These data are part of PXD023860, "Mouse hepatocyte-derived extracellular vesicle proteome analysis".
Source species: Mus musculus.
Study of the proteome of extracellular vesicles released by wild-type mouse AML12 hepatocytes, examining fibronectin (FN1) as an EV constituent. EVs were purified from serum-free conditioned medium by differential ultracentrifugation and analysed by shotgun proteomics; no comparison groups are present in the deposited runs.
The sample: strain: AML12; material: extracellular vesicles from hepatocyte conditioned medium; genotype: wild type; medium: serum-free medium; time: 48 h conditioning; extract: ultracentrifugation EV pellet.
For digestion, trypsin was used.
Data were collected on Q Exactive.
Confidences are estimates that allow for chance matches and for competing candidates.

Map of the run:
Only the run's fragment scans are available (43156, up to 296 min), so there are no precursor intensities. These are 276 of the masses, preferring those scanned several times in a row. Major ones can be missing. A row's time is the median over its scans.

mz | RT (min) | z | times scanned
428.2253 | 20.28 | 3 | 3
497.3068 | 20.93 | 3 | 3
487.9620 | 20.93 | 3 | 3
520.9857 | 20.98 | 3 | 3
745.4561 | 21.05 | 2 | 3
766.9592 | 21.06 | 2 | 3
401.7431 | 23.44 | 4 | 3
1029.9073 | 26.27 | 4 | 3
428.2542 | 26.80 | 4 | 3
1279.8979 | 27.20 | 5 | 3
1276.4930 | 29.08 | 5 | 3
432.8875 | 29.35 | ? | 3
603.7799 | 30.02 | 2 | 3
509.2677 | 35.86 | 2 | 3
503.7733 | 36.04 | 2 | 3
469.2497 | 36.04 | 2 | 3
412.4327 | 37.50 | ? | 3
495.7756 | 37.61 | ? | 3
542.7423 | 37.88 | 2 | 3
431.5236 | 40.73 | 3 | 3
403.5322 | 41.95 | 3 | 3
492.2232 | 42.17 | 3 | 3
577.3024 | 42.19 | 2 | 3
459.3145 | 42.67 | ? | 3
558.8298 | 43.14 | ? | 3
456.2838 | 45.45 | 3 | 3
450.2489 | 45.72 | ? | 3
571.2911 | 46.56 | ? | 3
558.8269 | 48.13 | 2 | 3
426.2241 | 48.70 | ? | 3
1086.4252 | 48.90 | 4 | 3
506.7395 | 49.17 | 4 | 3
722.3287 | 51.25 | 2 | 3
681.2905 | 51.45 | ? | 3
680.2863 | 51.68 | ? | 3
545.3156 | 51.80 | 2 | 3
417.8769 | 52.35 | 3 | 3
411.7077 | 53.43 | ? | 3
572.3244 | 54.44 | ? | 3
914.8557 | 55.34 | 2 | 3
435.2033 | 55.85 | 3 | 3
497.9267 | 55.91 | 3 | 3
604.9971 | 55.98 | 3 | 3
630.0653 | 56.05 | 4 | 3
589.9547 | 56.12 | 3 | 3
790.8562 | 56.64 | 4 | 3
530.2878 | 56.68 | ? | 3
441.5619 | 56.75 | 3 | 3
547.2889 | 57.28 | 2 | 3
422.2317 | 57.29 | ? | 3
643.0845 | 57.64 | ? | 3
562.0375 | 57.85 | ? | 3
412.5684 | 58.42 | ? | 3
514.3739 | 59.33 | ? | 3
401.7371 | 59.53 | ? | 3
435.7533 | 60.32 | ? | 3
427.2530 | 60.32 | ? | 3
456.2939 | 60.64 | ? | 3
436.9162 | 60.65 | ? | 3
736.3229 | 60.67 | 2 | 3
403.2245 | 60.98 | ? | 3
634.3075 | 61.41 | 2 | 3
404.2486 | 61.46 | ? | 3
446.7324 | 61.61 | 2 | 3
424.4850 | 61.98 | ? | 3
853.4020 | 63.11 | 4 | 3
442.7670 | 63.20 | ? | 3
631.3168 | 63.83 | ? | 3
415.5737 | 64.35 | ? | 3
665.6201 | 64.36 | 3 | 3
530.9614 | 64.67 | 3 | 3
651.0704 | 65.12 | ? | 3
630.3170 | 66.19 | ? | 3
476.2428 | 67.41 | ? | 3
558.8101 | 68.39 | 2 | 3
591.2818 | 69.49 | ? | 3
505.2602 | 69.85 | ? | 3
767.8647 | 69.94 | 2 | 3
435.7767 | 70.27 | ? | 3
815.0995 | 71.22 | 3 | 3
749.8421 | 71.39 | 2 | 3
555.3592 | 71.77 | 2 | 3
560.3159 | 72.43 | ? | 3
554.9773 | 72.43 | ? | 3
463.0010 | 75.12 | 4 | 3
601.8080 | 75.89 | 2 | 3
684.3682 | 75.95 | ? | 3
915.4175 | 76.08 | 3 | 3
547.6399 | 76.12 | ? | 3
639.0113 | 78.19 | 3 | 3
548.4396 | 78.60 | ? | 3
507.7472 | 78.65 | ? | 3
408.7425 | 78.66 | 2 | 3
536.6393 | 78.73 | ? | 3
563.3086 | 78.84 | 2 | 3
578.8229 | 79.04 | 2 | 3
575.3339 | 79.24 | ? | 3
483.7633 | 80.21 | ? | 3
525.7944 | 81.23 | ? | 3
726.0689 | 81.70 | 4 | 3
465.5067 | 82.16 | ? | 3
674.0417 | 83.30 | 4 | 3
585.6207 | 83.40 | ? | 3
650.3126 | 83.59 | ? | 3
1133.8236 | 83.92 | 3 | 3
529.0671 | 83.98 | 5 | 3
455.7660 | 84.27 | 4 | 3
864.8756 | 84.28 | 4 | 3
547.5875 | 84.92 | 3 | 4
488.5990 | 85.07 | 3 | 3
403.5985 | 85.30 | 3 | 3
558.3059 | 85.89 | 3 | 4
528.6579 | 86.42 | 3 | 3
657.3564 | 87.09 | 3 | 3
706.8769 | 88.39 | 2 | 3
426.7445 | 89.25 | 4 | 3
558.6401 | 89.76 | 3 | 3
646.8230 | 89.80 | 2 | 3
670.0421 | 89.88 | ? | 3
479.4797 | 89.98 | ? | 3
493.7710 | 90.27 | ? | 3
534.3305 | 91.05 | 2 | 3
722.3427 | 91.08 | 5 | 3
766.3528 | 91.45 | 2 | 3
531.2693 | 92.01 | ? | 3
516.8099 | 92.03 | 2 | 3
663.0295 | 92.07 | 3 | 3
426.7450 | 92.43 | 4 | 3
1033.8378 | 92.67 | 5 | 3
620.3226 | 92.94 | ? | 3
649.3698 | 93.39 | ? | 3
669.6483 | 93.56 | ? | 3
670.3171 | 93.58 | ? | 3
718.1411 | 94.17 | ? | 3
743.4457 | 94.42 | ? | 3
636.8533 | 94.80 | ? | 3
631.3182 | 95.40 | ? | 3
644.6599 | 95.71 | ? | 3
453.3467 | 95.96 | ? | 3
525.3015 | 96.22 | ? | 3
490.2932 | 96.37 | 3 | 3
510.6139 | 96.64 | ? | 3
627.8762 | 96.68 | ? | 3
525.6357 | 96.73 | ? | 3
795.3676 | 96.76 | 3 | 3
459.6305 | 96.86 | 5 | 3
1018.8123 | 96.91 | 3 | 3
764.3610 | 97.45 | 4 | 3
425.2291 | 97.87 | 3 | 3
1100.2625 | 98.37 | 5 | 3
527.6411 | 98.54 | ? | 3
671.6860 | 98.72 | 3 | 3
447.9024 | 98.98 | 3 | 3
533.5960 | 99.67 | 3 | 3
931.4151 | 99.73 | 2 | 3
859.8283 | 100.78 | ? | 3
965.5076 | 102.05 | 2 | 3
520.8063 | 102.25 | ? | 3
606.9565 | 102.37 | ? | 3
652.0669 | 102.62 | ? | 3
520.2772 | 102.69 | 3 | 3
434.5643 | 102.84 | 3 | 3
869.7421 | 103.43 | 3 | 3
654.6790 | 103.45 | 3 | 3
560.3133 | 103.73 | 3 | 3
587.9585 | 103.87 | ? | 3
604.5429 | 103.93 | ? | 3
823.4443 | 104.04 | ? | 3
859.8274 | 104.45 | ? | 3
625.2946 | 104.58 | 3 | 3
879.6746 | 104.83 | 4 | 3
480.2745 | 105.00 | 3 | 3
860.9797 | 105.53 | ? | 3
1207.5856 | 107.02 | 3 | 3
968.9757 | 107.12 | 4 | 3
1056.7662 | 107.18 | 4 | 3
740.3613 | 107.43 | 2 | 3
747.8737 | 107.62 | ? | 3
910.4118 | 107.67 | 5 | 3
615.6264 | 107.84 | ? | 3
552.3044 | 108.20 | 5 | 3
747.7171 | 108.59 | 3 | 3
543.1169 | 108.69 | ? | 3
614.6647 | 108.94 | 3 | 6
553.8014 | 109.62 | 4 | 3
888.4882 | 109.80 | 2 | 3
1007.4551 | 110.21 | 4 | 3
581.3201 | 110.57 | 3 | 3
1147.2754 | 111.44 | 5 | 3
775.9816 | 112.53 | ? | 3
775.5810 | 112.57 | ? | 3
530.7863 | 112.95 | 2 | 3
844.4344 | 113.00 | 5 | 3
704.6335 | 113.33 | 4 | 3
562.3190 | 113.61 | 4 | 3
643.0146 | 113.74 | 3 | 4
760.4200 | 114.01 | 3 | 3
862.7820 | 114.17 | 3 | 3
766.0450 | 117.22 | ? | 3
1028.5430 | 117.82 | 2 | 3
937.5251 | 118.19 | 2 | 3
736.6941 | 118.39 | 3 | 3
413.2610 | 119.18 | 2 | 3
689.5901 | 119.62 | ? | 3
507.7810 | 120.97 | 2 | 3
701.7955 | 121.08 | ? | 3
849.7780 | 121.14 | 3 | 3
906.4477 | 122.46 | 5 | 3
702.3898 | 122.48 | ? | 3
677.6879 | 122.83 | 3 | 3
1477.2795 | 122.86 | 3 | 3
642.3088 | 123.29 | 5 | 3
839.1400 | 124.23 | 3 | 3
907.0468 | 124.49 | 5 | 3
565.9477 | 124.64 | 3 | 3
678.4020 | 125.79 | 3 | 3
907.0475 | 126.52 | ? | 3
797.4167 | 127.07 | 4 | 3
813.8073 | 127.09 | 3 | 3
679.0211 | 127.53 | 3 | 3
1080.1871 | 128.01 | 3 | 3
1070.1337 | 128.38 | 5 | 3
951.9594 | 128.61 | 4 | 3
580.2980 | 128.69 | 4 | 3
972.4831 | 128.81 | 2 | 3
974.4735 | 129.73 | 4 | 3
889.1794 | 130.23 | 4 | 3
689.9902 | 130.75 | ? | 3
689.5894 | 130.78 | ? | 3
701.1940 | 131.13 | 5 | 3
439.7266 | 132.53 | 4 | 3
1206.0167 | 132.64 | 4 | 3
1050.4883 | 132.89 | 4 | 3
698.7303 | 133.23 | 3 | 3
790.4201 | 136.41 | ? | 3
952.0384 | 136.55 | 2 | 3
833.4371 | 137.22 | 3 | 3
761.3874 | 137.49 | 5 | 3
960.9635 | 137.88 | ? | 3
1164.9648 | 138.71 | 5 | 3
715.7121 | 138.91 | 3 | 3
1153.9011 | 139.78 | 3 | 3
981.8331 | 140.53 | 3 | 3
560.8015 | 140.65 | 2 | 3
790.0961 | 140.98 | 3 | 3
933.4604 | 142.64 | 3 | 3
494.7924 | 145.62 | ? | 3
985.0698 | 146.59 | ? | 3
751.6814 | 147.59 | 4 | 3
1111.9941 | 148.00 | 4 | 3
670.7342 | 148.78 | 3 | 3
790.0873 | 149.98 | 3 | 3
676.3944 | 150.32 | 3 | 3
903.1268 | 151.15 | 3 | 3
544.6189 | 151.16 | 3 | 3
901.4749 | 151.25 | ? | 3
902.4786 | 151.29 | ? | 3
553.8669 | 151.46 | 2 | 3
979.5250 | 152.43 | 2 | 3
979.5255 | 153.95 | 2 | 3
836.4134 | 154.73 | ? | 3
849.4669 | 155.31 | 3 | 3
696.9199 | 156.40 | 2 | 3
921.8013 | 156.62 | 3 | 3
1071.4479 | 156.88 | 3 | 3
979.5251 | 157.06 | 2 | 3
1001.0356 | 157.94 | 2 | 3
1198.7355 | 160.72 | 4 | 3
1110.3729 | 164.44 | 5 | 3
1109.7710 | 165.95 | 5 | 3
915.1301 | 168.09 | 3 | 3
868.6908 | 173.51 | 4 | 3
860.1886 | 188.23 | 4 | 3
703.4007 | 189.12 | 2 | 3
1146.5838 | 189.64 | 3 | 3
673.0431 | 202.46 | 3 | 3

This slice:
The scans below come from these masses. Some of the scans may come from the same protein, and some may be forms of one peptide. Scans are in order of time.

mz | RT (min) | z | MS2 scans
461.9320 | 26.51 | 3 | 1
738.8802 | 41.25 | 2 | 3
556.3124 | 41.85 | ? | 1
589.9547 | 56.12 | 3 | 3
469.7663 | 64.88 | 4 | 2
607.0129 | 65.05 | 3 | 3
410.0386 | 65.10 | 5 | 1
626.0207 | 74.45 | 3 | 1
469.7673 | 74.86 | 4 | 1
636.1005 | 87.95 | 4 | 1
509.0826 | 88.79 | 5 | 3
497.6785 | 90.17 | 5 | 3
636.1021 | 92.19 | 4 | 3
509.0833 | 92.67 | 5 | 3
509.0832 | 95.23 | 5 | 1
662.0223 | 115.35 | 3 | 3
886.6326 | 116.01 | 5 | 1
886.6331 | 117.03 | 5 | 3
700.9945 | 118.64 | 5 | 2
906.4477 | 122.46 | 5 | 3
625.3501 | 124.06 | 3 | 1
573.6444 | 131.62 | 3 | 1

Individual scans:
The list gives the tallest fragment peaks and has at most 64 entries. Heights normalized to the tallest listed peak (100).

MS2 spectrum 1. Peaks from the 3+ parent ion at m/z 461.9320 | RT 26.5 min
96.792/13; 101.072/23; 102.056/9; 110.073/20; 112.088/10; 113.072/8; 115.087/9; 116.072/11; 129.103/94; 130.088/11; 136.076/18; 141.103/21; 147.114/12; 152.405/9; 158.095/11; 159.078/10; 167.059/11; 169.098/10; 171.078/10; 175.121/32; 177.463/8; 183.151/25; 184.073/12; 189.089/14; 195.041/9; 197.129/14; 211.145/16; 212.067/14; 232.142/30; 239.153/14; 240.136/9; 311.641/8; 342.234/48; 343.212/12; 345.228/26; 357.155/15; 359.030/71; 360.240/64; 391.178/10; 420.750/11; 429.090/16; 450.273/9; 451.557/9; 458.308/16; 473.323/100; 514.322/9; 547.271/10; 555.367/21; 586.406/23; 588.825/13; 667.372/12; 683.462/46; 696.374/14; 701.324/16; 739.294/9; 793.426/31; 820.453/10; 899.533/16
Peak identities:
  101.072 immonium Q
  102.056 immonium E
  112.088 immonium R-NH3
  129.103 y1-H2O
  130.088 y1-NH3
  147.114 y1
  212.067 b2-NH3
  342.234 y6++
  343.212 y3-NH3
  357.155 b3
  360.240 y3
  391.178 b7-NH3++
  450.273 y8++
  473.323 y4
  514.322 y9++
  586.406 y5
  683.462 y6
  701.324 b6
  899.533 y8
First choice: NNQKSEPLIGRK (confidence 99%)

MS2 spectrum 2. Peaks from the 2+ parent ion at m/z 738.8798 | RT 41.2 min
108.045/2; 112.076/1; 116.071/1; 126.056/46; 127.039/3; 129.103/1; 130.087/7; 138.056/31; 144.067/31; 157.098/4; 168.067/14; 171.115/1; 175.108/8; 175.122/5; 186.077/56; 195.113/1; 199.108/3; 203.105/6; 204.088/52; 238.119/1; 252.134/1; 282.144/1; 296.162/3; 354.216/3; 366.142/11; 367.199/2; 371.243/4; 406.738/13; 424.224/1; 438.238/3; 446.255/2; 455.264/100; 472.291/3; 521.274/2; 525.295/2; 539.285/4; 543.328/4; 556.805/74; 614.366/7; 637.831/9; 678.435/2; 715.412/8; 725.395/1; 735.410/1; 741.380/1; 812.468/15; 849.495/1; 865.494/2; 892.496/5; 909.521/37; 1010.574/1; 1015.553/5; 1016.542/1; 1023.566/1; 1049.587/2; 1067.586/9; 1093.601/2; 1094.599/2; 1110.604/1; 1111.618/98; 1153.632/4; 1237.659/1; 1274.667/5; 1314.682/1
Peak identities:
  138.056 HexNAc fragment
  144.067 HexNAc fragment
  168.067 HexNAc-2H2O
  171.115 internal TP-CO
  175.108 a2
  175.122 y1
  186.077 HexNAc-H2O
  195.113 internal PP
  199.108 internal TP
  203.105 b2
  204.088 HexNAc
  282.144 b3-H2O
  296.162 internal TPP
  354.216 y3-NH3
  366.142 HexHexNAc
  367.199 internal PPTA
  371.243 y3
  406.738 y8++
  438.238 internal PPTAA
  446.255 y9-H2O++
  455.264 y9++
  472.291 y4
  539.285 internal PPTAAT
  543.328 y5
  614.366 y6
  715.412 y7
  741.380 b8
  812.468 y8
  892.496 y9-NH3
  909.521 y9
  1010.574 y10
  1111.618 Y0
  1314.682 Y1
First choice: TTPPTAATPVR with O-linked sugar of composition HexNAc1Hex1 (+365.132 Da) (unlocalised) (confidence 90%)

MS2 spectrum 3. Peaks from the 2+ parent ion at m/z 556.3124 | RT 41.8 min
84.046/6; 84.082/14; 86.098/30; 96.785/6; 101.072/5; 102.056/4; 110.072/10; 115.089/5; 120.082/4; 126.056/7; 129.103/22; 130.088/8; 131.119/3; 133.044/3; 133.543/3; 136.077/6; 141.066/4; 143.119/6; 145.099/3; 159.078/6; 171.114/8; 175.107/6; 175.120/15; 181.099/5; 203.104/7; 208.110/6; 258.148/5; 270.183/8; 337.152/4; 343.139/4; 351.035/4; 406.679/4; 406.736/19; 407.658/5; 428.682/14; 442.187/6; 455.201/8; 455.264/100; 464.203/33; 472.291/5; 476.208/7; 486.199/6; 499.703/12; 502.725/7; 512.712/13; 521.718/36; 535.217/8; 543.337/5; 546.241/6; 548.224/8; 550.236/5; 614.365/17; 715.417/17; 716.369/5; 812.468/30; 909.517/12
Peak identities:
  175.107 a2
  175.120 y1
  203.104 b2
  406.736 y8++
  455.264 y9++
  472.291 y4
  614.365 y6
  715.417 y7
  812.468 y8
  909.517 y9
First choice: TTPPTAATPVR (confidence 99%)

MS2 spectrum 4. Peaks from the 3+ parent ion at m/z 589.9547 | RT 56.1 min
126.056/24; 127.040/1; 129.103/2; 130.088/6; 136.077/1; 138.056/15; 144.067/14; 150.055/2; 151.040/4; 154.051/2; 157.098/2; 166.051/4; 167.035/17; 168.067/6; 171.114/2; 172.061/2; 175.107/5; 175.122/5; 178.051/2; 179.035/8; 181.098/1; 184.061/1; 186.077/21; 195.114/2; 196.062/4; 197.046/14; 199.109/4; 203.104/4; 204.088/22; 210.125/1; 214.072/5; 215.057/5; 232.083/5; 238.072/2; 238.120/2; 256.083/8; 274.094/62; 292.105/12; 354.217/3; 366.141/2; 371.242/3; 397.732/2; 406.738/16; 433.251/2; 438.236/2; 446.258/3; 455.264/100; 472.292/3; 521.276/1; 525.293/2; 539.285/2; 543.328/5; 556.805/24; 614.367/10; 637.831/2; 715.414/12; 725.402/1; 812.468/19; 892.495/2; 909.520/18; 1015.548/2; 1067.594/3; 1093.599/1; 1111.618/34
Peak identities:
  138.056 HexNAc fragment
  144.067 HexNAc fragment
  168.067 HexNAc-2H2O
  171.114 internal TP-CO
  175.107 a2
  175.122 y1
  181.098 internal TP-H2O
  186.077 HexNAc-H2O
  195.114 internal PP
  199.109 internal TP
  203.104 b2
  204.088 HexNAc
  274.094 NeuAc-H2O
  292.105 NeuAc
  354.217 y3-NH3
  366.141 HexHexNAc
  371.242 y3
  397.732 y8-H2O++
  406.738 y8++
  438.236 internal PPTAA
  446.258 y9-H2O++
  455.264 y9++
  472.292 y4
  539.285 internal PPTAAT
  543.328 y5
  614.367 y6
  715.414 y7
  812.468 y8
  892.495 y9-NH3
  909.520 y9
  1111.618 Y0
First choice: TTPPTAATPVR plus O-linked sugar of composition HexNAc1Hex1NeuAc1 (+656.228 Da), site not determined (confidence 90%)

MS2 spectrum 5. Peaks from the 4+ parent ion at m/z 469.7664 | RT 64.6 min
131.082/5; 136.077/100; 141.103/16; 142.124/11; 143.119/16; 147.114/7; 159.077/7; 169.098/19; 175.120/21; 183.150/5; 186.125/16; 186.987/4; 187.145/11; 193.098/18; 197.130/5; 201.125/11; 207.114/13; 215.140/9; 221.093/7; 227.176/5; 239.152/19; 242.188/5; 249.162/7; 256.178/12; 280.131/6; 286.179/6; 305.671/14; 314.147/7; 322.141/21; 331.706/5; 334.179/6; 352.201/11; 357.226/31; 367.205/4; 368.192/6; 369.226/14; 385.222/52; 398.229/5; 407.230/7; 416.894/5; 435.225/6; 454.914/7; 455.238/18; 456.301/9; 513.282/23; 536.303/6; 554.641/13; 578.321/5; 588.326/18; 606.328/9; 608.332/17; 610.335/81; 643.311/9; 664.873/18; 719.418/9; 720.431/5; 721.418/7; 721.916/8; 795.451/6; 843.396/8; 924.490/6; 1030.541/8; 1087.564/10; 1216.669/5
Peak identities:
  131.082 internal TG-CO
  136.077 immonium Y
  159.077 internal TG
  175.120 y1
  187.145 a2
  193.098 internal GY-CO
  197.130 b2-H2O
  215.140 b2
  221.093 internal GY
  227.176 internal II
  242.188 internal IK
  305.671 y6++
  322.141 internal TGY
  334.179 internal GYI
  352.201 y3-NH3
  369.226 y3
  398.229 y7++
  407.230 a4
  435.225 b4
  513.282 y5
  554.641 y14+++
  588.326 y15+++
  606.328 internal KYEK(cam)
  608.332 y10++
  610.335 y6
  664.873 y11++
  721.418 y12++
  721.916 y12++ 13C
  795.451 y7
  924.490 y8
  1087.564 y9
First choice: ITGYIIKYEK(cam)PGSPPR (confidence 90%)

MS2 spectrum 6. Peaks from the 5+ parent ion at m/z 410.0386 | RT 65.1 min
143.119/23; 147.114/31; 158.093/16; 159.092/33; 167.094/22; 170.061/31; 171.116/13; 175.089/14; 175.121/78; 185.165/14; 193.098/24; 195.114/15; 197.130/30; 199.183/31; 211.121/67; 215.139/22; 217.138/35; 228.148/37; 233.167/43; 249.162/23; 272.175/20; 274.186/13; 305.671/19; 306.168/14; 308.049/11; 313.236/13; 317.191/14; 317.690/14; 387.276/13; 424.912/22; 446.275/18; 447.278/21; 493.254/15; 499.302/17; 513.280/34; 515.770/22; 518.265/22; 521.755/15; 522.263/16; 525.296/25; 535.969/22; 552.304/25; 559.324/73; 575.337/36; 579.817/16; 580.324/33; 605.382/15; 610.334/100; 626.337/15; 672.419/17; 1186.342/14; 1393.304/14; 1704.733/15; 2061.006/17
Compared with scan 5, this peptide measures about 170.12 Da heavier. Recurring here: scan 5's y1, y5, y6 and y6++.
Peak identities:
  158.093 y1-NH3
  171.116 b3++
  175.121 y1
  211.121 b2-NH3
  228.148 b2
  272.175 y2
  305.671 y6++
  313.236 a3
  499.302 b5
  513.280 y5
  515.770 y9++
  518.265 internal YEKP
  579.817 y10++
  610.334 y6
First choice: ARITGYIIKYEKPGSPPR (confidence 99%)

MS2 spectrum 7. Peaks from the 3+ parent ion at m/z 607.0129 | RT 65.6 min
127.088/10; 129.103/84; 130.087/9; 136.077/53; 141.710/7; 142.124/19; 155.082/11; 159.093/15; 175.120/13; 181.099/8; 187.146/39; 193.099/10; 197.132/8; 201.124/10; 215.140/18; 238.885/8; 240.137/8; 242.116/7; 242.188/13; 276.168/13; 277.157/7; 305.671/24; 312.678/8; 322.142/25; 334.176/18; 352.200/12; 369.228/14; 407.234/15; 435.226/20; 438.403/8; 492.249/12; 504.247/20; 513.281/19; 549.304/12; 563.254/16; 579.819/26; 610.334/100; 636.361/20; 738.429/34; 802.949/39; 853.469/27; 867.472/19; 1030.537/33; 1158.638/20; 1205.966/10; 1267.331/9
Against scan 5, the neutral mass is about 57.02 Da lighter. The peaks in common include scan 5's b2, b4, y1, y3, y5, y6 and y6++. Moved by the same mass, divided by the ion's charge: scan 5's y7 to 738.429, y8 to 867.472, y9 to 1030.537, y10++ to 579.819, y11++ to 636.361.
Peak identities:
  127.088 internal PG-CO
  136.077 immonium Y
  155.082 internal PG
  175.120 y1
  187.146 a2
  197.132 b2-H2O
  215.140 b2
  242.116 internal PGS
  242.188 internal IK
  277.157 internal YI
  305.671 y6++
  322.142 internal TGY
  334.176 internal GYI
  352.200 y3-NH3
  369.228 y3
  407.234 a4
  435.226 b4
  513.281 y5
  549.304 internal KYEK
  579.819 y10++
  610.334 y6
  636.361 y11++
  738.429 y7
  802.949 y14++
  853.469 y15++
  867.472 y8
  1030.537 y9
  1158.638 y10
First choice: ITGYIIKYEKPGSPPR (confidence 99%)

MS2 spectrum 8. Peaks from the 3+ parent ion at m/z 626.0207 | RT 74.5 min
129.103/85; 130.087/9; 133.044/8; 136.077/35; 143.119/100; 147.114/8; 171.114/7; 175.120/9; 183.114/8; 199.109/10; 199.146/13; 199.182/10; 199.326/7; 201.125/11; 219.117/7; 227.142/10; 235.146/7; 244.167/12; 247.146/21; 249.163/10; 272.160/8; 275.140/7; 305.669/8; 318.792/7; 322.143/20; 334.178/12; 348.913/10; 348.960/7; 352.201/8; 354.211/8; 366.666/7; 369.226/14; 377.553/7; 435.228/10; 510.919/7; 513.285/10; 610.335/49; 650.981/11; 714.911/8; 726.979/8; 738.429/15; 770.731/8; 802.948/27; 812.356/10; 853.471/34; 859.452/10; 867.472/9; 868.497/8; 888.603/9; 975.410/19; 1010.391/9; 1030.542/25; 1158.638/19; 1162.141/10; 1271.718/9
The same neutral mass as scan 5, at another charge, but 10 min later. A modification may sit on another residue here, which would move the fragments between the two sites. The peaks in common include that scan's y1, y3, y5, y6 and y6++.
Peak identities:
  136.077 immonium Y
  143.119 a1
  171.114 b1
  175.120 y1
  244.167 a2
  272.160 b2
  305.669 y6++
  322.143 internal TGY
  334.178 internal GYI
  352.201 y3-NH3
  369.226 y3
  435.228 internal TGYI
  513.285 y5
  610.335 y6
  738.429 y7
  802.948 b14++
  853.471 y15++
  867.472 y8
  1030.542 y9
  1158.638 y10
  1271.718 y11
First choice: (cam)-ITGYIIKYEKPGSPPR (confidence 85%)

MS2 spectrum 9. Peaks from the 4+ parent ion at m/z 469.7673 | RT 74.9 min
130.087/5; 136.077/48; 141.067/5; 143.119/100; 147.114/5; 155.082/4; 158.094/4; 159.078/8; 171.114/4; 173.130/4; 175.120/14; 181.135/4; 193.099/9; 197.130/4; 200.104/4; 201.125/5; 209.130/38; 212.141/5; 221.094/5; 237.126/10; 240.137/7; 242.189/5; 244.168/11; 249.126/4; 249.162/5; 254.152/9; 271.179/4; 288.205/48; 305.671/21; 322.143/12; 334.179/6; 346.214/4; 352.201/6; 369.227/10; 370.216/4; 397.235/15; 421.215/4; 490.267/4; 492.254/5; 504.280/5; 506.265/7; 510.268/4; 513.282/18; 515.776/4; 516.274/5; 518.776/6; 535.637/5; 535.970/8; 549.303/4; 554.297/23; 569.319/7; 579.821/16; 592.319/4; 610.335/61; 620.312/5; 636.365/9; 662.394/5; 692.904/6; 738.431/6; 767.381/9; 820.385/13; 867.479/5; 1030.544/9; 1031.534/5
Same neutral mass as scan 8, at another charge and at about the same time. The peaks in common include that scan's y1, y3, y5, y6, y6++, y7, y8 and y9.
Peak identities:
  136.077 immonium Y
  141.067 internal TG-H2O
  143.119 a1
  155.082 internal PG
  158.094 y1-NH3
  159.078 internal TG
  171.114 b1
  175.120 y1
  193.099 internal GY-CO
  221.094 internal GY
  242.189 internal IK
  244.168 a2
  254.152 b2-H2O
  305.671 y6++
  322.143 internal TGY
  334.179 internal GYI
  352.201 y3-NH3
  369.227 y3
  421.215 internal KYE
  492.254 b4
  513.282 y5
  515.776 y9++
  516.274 y9++ 13C
  535.637 b14+++
  535.970 b14+++ 13C
  549.303 internal KYEK
  569.319 y15+++
  579.821 y10++
  592.319 y6-H2O
  610.335 y6
  636.365 y11++
  692.904 y12++
  738.431 y7
  867.479 y8
  1030.544 y9
First choice: (cam)-ITGYIIKYEKPGSPPR (confidence 80%)

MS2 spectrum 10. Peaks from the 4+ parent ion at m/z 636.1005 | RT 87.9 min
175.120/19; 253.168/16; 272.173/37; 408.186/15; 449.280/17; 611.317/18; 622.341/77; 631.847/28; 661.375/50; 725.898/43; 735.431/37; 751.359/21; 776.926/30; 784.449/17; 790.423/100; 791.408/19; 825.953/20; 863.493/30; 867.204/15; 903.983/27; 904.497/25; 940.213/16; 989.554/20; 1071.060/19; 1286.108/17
Peak identities:
  175.120 y1
  253.168 b2-NH3
  272.173 y2
  622.341 y5
  631.847 precursor-NH3++++
  661.375 b11++
  725.898 b12++
  735.431 y6
  790.423 b13++
  863.493 y7
  903.983 b15++
First choice: LRPRPYLPNVDEEVQIGH(cam)VPR (confidence 40%)

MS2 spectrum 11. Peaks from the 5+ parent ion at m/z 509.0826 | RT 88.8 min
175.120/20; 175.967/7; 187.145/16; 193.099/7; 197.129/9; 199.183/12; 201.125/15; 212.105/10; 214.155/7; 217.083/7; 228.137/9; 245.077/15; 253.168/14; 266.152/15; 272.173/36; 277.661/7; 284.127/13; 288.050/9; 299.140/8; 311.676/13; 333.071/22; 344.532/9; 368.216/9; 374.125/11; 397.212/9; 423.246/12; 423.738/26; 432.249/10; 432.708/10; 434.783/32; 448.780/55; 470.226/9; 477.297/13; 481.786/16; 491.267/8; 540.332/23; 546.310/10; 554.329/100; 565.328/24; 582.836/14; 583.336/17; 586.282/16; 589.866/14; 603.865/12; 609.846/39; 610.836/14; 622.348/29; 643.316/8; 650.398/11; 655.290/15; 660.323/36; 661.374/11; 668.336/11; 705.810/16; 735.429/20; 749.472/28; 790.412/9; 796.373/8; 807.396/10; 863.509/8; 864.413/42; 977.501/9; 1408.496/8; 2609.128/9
Peak identities:
  175.120 y1
  253.168 b2-NH3
  272.173 y2
  311.676 y5++
  368.216 y6++
  423.738 y7-NH3++
  432.249 y7++
  448.780 b7++
  481.786 y8++
  546.310 y9++
  554.329 b9++
  565.328 y4
  603.865 b10++
  610.836 y10++
  622.348 y5
  661.374 b11++
  668.336 y11++
  735.429 y6
  790.412 b13++
First choice: LRPRPYLPNVDEEVQIGH(cam)VPR (confidence 75%)

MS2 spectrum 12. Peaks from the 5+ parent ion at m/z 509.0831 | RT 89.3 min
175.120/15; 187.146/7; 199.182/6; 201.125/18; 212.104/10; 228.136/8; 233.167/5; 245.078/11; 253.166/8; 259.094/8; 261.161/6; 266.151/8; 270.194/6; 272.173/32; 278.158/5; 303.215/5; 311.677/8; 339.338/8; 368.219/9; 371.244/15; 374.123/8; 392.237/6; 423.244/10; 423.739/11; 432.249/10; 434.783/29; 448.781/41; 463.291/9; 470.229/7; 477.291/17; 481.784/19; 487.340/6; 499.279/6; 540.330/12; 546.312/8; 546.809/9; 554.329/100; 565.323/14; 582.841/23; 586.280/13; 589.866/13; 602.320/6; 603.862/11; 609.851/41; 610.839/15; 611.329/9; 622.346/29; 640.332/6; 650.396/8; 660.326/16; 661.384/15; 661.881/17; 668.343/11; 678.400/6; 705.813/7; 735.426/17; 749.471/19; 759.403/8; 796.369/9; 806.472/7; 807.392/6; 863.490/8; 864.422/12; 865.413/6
Peak identities:
  175.120 y1
  212.104 internal PN
  228.136 internal VQ
  245.078 internal DE
  253.166 b2-NH3
  259.094 internal EE
  270.194 b2
  272.173 y2
  311.677 y5++
  368.219 y6++
  371.244 y3
  374.123 internal DEE
  392.237 b6++
  423.739 y7-NH3++
  432.249 y7++
  448.781 b7++
  481.784 y8++
  546.312 y9++
  546.809 y9++ 13C
  554.329 b9++
  565.323 y4
  602.320 y10-NH3++
  603.862 b10++
  622.346 y5
  661.384 b11++
  661.881 b11++ 13C
  668.343 y11++
  735.426 y6
  863.490 y7
First choice: LRPRPYLPNVDEEVQIGH(cam)VPR (confidence 90%)

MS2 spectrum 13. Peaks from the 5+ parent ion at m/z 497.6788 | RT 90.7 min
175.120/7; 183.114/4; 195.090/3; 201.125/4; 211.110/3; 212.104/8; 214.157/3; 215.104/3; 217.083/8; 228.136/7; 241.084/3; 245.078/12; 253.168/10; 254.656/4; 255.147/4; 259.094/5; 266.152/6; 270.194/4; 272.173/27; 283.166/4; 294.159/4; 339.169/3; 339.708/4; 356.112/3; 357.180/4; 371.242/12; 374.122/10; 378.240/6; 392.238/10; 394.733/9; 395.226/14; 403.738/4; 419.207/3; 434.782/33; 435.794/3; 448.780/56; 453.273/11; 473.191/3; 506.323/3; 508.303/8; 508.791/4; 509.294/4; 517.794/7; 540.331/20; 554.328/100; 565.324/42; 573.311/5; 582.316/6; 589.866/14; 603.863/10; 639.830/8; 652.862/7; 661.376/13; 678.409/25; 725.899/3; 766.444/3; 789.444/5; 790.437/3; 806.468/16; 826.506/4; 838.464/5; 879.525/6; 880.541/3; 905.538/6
Against scan 12, this peptide measures about 57.02 Da lighter. Recurring here: that scan's b6++, b7++, b9++, b10++, b11++, y1, y2 and y3. Shifted by that mass, divided by the ion's charge: that scan's y4 to 508.303, y5 to 565.324, y5++ to 283.166, y6 to 678.409, y6++ to 339.708.
Peak identities:
  175.120 y1
  195.090 internal GH
  212.104 internal PN
  215.104 internal VD
  217.083 internal DE-CO
  228.136 internal VQ
  241.084 internal EE-H2O
  245.078 internal DE
  253.168 b2-NH3
  254.656 y4++
  255.147 y2-NH3
  259.094 internal EE
  270.194 b2
  272.173 y2
  283.166 y5++
  294.159 internal GHV
  339.169 internal EVQ-H2O
  339.708 y6++
  356.112 internal DEE-H2O
  357.180 internal EVQ
  371.242 y3
  374.122 internal DEE
  392.238 b6++
  395.226 y7-NH3++
  403.738 y7++
  448.780 b7++
  453.273 y8++
  473.191 internal VDEE
  506.323 b4-NH3
  508.303 y4
  508.791 y9-H2O++
  509.294 y9-H2O++ 13C
  517.794 y9++
  554.328 b9++
  565.324 y5
  573.311 y10-H2O++
  582.316 y10++
  603.863 b10++
  639.830 y11++
  652.862 b11-NH3++
  661.376 b11++
  678.409 y6
  725.899 b12++
  766.444 b6-NH3
  789.444 y7-NH3
  806.468 y7
  879.525 b7-NH3
  905.538 y8
First choice: LRPRPYLPNVDEEVQIGHVPR (confidence 99%)

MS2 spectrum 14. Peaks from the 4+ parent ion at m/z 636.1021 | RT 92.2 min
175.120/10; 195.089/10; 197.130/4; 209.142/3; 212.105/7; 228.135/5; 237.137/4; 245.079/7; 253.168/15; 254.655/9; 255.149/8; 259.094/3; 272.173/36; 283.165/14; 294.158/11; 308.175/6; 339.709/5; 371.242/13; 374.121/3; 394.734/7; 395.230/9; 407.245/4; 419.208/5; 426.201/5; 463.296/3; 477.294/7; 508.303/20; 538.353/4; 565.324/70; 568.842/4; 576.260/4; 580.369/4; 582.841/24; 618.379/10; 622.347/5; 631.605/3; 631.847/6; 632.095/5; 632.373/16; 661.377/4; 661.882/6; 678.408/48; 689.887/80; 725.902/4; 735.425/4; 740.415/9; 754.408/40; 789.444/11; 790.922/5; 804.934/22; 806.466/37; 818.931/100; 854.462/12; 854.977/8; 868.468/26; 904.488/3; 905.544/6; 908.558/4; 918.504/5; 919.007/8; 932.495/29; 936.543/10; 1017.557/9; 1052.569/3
Peak identities: -
First choice: unknown

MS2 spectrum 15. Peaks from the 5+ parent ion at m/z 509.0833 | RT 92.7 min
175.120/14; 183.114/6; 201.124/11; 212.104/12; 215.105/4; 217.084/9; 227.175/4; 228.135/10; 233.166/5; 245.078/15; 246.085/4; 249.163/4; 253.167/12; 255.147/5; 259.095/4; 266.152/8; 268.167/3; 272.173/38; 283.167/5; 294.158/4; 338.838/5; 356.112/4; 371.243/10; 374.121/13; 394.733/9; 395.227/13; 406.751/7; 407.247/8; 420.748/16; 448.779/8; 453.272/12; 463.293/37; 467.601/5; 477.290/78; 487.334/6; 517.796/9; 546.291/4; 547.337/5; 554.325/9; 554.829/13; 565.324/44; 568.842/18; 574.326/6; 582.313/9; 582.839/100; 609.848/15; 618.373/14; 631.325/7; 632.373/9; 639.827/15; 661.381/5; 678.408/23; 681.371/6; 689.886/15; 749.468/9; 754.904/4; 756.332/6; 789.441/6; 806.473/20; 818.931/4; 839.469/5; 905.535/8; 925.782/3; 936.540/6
Peak identities:
  175.120 y1
  212.104 internal PN
  215.105 internal VD
  217.084 internal DE-CO
  228.135 internal VQ
  245.078 internal DE
  255.147 y2-NH3
  259.095 internal EE
  272.173 y2
  283.167 y5++
  294.158 internal GHV
  356.112 internal DEE-H2O
  371.243 y3
  374.121 internal DEE
  395.227 y7-NH3++
  407.247 b3-NH3
  420.748 b6++
  453.272 y8++
  477.290 b7++
  517.796 y9++
  546.291 b13+++
  565.324 y5
  574.326 b9-NH3++
  582.313 y10++
  582.839 b9++
  632.373 b10++
  639.827 y11++
  661.381 y6-NH3
  678.408 y6
  681.371 b11-NH3++
  689.886 b11++
  789.441 y7-NH3
  806.473 y7
  818.931 b13++
  905.535 y8
  936.540 b7-NH3
First choice: (cam)-LRPRPYLPNVDEEVQIGHVPR (confidence 30%)

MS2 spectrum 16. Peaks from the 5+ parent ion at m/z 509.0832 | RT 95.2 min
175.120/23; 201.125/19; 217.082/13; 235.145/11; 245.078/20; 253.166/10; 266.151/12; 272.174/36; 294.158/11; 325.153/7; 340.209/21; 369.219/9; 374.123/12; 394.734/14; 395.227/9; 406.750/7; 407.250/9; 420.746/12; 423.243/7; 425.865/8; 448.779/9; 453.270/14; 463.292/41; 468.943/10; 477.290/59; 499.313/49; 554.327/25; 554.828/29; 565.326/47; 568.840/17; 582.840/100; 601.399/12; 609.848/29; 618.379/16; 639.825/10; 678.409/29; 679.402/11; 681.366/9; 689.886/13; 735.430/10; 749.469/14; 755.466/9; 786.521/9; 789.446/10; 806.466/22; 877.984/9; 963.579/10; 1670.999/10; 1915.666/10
Peak identities:
  175.120 y1
  217.082 internal DE-CO
  245.078 internal DE
  272.174 y2
  294.158 internal GHV
  374.123 internal DEE
  395.227 y7-NH3++
  420.746 b6++
  453.270 y8++
  477.290 b7++
  565.326 y5
  582.840 b9++
  639.825 y11++
  678.409 y6
  681.366 b11-NH3++
  689.886 b11++
  789.446 y7-NH3
  806.466 y7
First choice: (cam)-LRPRPYLPNVDEEVQIGHVPR (confidence 45%)

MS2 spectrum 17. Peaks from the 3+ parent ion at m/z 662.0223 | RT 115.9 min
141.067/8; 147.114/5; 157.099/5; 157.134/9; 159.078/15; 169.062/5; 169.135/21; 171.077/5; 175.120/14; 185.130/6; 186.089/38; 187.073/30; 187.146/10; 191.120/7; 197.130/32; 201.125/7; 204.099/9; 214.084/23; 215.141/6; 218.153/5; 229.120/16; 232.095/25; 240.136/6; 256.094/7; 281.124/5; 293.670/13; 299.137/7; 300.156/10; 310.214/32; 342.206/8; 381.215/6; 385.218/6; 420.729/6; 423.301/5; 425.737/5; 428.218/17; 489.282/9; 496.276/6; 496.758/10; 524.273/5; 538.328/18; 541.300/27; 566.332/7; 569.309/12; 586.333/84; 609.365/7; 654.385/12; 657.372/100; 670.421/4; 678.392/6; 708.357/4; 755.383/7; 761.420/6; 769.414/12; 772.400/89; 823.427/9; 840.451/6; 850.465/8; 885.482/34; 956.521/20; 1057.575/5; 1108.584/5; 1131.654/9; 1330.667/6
Peak identities:
  141.067 internal AS-H2O
  157.134 internal AI-CO
  159.078 internal AS
  169.135 internal PV-CO
  175.120 y1
  185.130 internal AI
  187.073 internal DA
  197.130 internal PV
  201.125 internal ID-CO
  204.099 a2
  214.084 b2-H2O
  229.120 internal ID
  232.095 b2
  281.124 internal PSN-H2O
  293.670 y5++
  299.137 internal PSN
  300.156 internal IDA
  310.214 internal PVI
  342.206 internal IID
  385.218 y3-NH3
  423.301 internal PVII
  428.218 b4
  489.282 y4
  538.328 internal PVIID
  541.300 b5
  569.309 y5-NH3
  586.333 y5
  609.365 internal PVIIDA
  654.385 b6
  657.372 y6
  769.414 b7
  772.400 y7
  840.451 b8
  885.482 y8
  956.521 y9
  1057.575 y10
  1330.667 y13
First choice: (cam)-SSPVIIDASTAIDAPSNLR (confidence 65%)

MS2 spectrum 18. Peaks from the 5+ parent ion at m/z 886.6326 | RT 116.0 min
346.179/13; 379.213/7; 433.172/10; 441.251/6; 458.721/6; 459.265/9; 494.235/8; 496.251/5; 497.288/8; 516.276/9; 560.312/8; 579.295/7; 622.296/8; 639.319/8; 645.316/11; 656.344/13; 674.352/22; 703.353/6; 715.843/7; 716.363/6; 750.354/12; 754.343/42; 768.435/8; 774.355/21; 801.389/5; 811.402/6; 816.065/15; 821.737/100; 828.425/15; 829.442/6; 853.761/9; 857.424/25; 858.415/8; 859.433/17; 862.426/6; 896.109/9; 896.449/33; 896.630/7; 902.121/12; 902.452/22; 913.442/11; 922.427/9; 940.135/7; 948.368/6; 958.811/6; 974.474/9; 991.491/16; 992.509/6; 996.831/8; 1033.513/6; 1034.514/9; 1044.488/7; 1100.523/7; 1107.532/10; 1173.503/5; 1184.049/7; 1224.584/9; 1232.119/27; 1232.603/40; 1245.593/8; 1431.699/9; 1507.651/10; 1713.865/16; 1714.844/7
Peak identities: -
First choice: none found

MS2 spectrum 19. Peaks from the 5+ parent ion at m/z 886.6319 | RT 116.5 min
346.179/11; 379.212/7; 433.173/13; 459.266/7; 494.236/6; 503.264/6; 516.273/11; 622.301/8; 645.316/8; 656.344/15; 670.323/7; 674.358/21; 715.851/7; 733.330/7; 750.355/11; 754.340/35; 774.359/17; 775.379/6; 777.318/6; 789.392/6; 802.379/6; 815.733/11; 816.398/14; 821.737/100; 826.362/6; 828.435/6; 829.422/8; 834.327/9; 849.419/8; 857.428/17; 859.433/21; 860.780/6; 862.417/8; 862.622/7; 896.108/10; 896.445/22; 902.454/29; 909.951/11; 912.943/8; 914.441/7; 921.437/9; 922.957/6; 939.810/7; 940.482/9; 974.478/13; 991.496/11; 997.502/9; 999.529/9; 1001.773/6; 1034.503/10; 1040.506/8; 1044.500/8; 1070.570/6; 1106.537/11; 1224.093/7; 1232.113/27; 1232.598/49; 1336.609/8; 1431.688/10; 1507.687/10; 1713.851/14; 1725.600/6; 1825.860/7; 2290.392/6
Peak identities: -
First choice: no confident match

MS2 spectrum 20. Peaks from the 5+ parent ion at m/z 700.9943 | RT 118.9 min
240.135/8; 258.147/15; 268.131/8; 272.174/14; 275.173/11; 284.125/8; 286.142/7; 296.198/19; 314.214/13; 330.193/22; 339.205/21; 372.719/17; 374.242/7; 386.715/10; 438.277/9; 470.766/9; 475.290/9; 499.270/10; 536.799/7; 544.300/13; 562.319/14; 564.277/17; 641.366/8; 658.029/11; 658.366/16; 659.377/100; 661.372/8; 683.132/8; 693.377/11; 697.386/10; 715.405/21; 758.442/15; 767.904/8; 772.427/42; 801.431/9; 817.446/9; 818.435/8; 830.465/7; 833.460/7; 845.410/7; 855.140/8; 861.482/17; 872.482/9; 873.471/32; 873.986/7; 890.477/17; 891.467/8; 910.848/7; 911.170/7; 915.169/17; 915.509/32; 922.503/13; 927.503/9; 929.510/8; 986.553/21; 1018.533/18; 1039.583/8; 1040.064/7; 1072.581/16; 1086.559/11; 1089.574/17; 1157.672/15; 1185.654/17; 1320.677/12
Peak identities:
  258.147 b6+++
  268.131 internal PST-H2O
  275.173 y2
  284.125 internal GPE
  286.142 internal PST
  314.214 b2
  330.193 y6++
  339.205 internal LPQ
  374.242 y3
  386.715 b6++
  475.290 y4
  499.270 b8++
  562.319 y5
  641.366 y6-H2O
  659.377 y6
  661.372 b17+++
  693.377 y19+++
  697.386 precursor-H2O^5
  758.442 y7
  772.427 b6
  801.431 b21+++
  873.471 y8
  873.986 y16++
  915.169 b24+++
  915.509 b24+++ 13C
  922.503 y17++
  986.553 y9
First choice: (cam)-KKTDELPQLVTLPHPNLHGPEILDVPSTVQK (confidence 50%); or KK(cam)TDELPQLVTLPHPNLHGPEILDVPSTVQK (confidence 10%); or K(cam)KTDELPQLVTLPHPNLHGPEILDVPSTVQK (confidence 5%)
The fragments leave the site open.

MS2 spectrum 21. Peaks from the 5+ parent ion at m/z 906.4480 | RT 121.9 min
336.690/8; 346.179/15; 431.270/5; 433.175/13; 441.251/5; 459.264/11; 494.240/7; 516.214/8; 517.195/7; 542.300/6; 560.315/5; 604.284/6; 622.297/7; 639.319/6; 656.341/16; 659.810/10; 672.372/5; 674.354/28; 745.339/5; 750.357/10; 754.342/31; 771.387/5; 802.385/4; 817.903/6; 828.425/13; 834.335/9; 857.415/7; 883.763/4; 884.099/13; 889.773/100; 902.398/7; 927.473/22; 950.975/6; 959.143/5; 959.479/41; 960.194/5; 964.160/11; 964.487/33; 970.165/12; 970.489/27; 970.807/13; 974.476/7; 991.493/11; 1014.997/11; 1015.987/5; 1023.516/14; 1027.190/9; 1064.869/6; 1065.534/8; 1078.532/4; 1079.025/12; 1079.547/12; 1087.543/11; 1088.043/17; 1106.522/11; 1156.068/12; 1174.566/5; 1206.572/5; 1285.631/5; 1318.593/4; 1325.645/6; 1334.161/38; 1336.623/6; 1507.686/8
Peak identities:
  336.690 y5++
  346.179 b3
  431.270 a4
  433.175 internal PGYD
  441.251 b4-H2O
  459.264 b4
  494.240 internal PGTTH
  542.300 b5-H2O
  560.315 b5
  622.297 internal PGTTHQ
  656.341 b6-H2O
  672.372 y5
  674.354 b6
  817.903 y13++
  828.425 b8
  857.415 y22+++
  889.773 y23+++
  927.473 y24+++
  950.975 y16-NH3++
  959.479 y16++
  970.165 y25+++
  974.476 b9-NH3
  991.493 b9
  1014.997 y17-NH3++
  1023.516 y17++
  1064.869 y28+++
  1078.532 y18-H2O++
  1079.025 y18-NH3++
  1087.543 y18++
  1088.043 y18++ 13C
  1106.522 b10
  1156.068 y19++
  1206.572 y20++
  1285.631 y22++
  1318.593 b12-H2O
  1325.645 y23-NH3++
  1334.161 y23++
  1336.623 b12
  1507.686 b14
First choice: TPFITNPGYDTENGIQLPGTTHQQPSVGQQMIFEEHGFRR (confidence 95%)

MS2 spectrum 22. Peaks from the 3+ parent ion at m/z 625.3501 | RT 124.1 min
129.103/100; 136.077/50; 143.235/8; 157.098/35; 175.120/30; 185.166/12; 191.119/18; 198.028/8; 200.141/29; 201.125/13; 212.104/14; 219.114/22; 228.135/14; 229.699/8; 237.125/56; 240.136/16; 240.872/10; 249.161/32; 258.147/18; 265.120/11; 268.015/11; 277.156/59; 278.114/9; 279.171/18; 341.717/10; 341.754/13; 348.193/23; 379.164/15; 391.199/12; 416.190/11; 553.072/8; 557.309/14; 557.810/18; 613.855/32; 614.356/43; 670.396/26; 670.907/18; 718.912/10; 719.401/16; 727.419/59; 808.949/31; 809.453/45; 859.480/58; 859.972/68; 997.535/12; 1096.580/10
Peak identities:
  129.103 a2
  136.077 immonium Y
  157.098 b2
  175.120 y1
  200.141 internal NI-CO
  201.125 internal VT
  228.135 internal NI
  237.125 internal TY-CO
  240.136 b3-H2O
  258.147 b3
  265.120 internal TY
  278.114 internal YN
  379.164 internal TYN
  391.199 internal YNI
  557.309 y9++
  557.810 y9++ 13C
  613.855 y10++
  614.356 y10++ 13C
  670.396 y11++
  718.912 y12-NH3++
  727.419 y12++
  808.949 y13++
  809.453 y13++ 13C
  859.480 y14++
  1096.580 y9-NH3
First choice: GVTYNIIVEALQNQRR (confidence 90%)

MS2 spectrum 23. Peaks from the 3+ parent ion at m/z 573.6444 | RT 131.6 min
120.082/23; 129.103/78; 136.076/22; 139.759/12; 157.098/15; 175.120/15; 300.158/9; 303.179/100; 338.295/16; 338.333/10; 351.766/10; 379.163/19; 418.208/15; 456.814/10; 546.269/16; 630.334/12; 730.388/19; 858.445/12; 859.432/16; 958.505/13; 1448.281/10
Peak identities:
  129.103 a2
  136.076 immonium Y
  157.098 b2
  175.120 y1
  300.158 internal VEA
  303.179 y2
  379.163 internal TYN
  418.208 y3
  546.269 y4
  630.334 b6-H2O
  730.388 y6
  859.432 y7
  958.505 y8
First choice: GVTYNIIVEALQN(deam)QR (confidence 98%)

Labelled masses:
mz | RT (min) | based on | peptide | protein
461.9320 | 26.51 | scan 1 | NNQKSEPLIGRK | Fn1
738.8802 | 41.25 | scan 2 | TTPPTAATPVR and O-linked sugar of composition HexNAc1Hex1 (+365.132 Da), position not fixed by the fragments | Fn1
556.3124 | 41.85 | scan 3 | TTPPTAATPVR | Fn1
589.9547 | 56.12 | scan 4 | TTPPTAATPVR and O-linked sugar of composition HexNAc1Hex1NeuAc1 (+656.228 Da), position not fixed by the fragments | Fn1
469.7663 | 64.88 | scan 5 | ITGYIIKYEK(cam)PGSPPR | Fn1
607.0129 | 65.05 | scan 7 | ITGYIIKYEKPGSPPR | Fn1
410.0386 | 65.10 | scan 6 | ARITGYIIKYEKPGSPPR | Fn1
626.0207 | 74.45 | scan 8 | (cam)-ITGYIIKYEKPGSPPR | Fn1
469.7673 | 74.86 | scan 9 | (cam)-ITGYIIKYEKPGSPPR (uncertain) | Fn1, if the peptide is right
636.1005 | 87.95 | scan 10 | LRPRPYLPNVDEEVQIGH(cam)VPR (only a guess) | Fn1, if the peptide is right
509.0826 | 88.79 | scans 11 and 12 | LRPRPYLPNVDEEVQIGH(cam)VPR | Fn1
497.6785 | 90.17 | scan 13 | LRPRPYLPNVDEEVQIGHVPR | Fn1
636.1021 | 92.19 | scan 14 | unknown | -
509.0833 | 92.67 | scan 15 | (cam)-LRPRPYLPNVDEEVQIGHVPR (only a guess) | Fn1, if the peptide is right
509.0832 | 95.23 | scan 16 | (cam)-LRPRPYLPNVDEEVQIGHVPR (only a guess) | Fn1, if the peptide is right
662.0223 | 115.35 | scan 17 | (cam)-SSPVIIDASTAIDAPSNLR (uncertain) | Fn1, if the peptide is right
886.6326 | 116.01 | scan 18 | unknown | -
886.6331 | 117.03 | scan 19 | unknown | -
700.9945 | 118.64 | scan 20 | (cam)-KKTDELPQLVTLPHPNLHGPEILDVPSTVQK (only a guess) | Fn1, if the peptide is right
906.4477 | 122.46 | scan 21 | TPFITNPGYDTENGIQLPGTTHQQPSVGQQMIFEEHGFRR | Fn1
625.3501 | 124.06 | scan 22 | GVTYNIIVEALQNQRR | Fn1
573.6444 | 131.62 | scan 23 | GVTYNIIVEALQN(deam)QR | Fn1

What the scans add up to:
- Scans 1, 2, 3, 4, 5, 6, 7, 8, 12, 13, 21, 22 and 23: 8 peptides of Fibronectin (Fn1, P11276). These scans cover residues 2018-2035, 2068-2079, 2110-2181 and 2255-2270 of its 2477 residues. Scans 9, 10, 11, 15, 16, 17 and 20 may belong here too.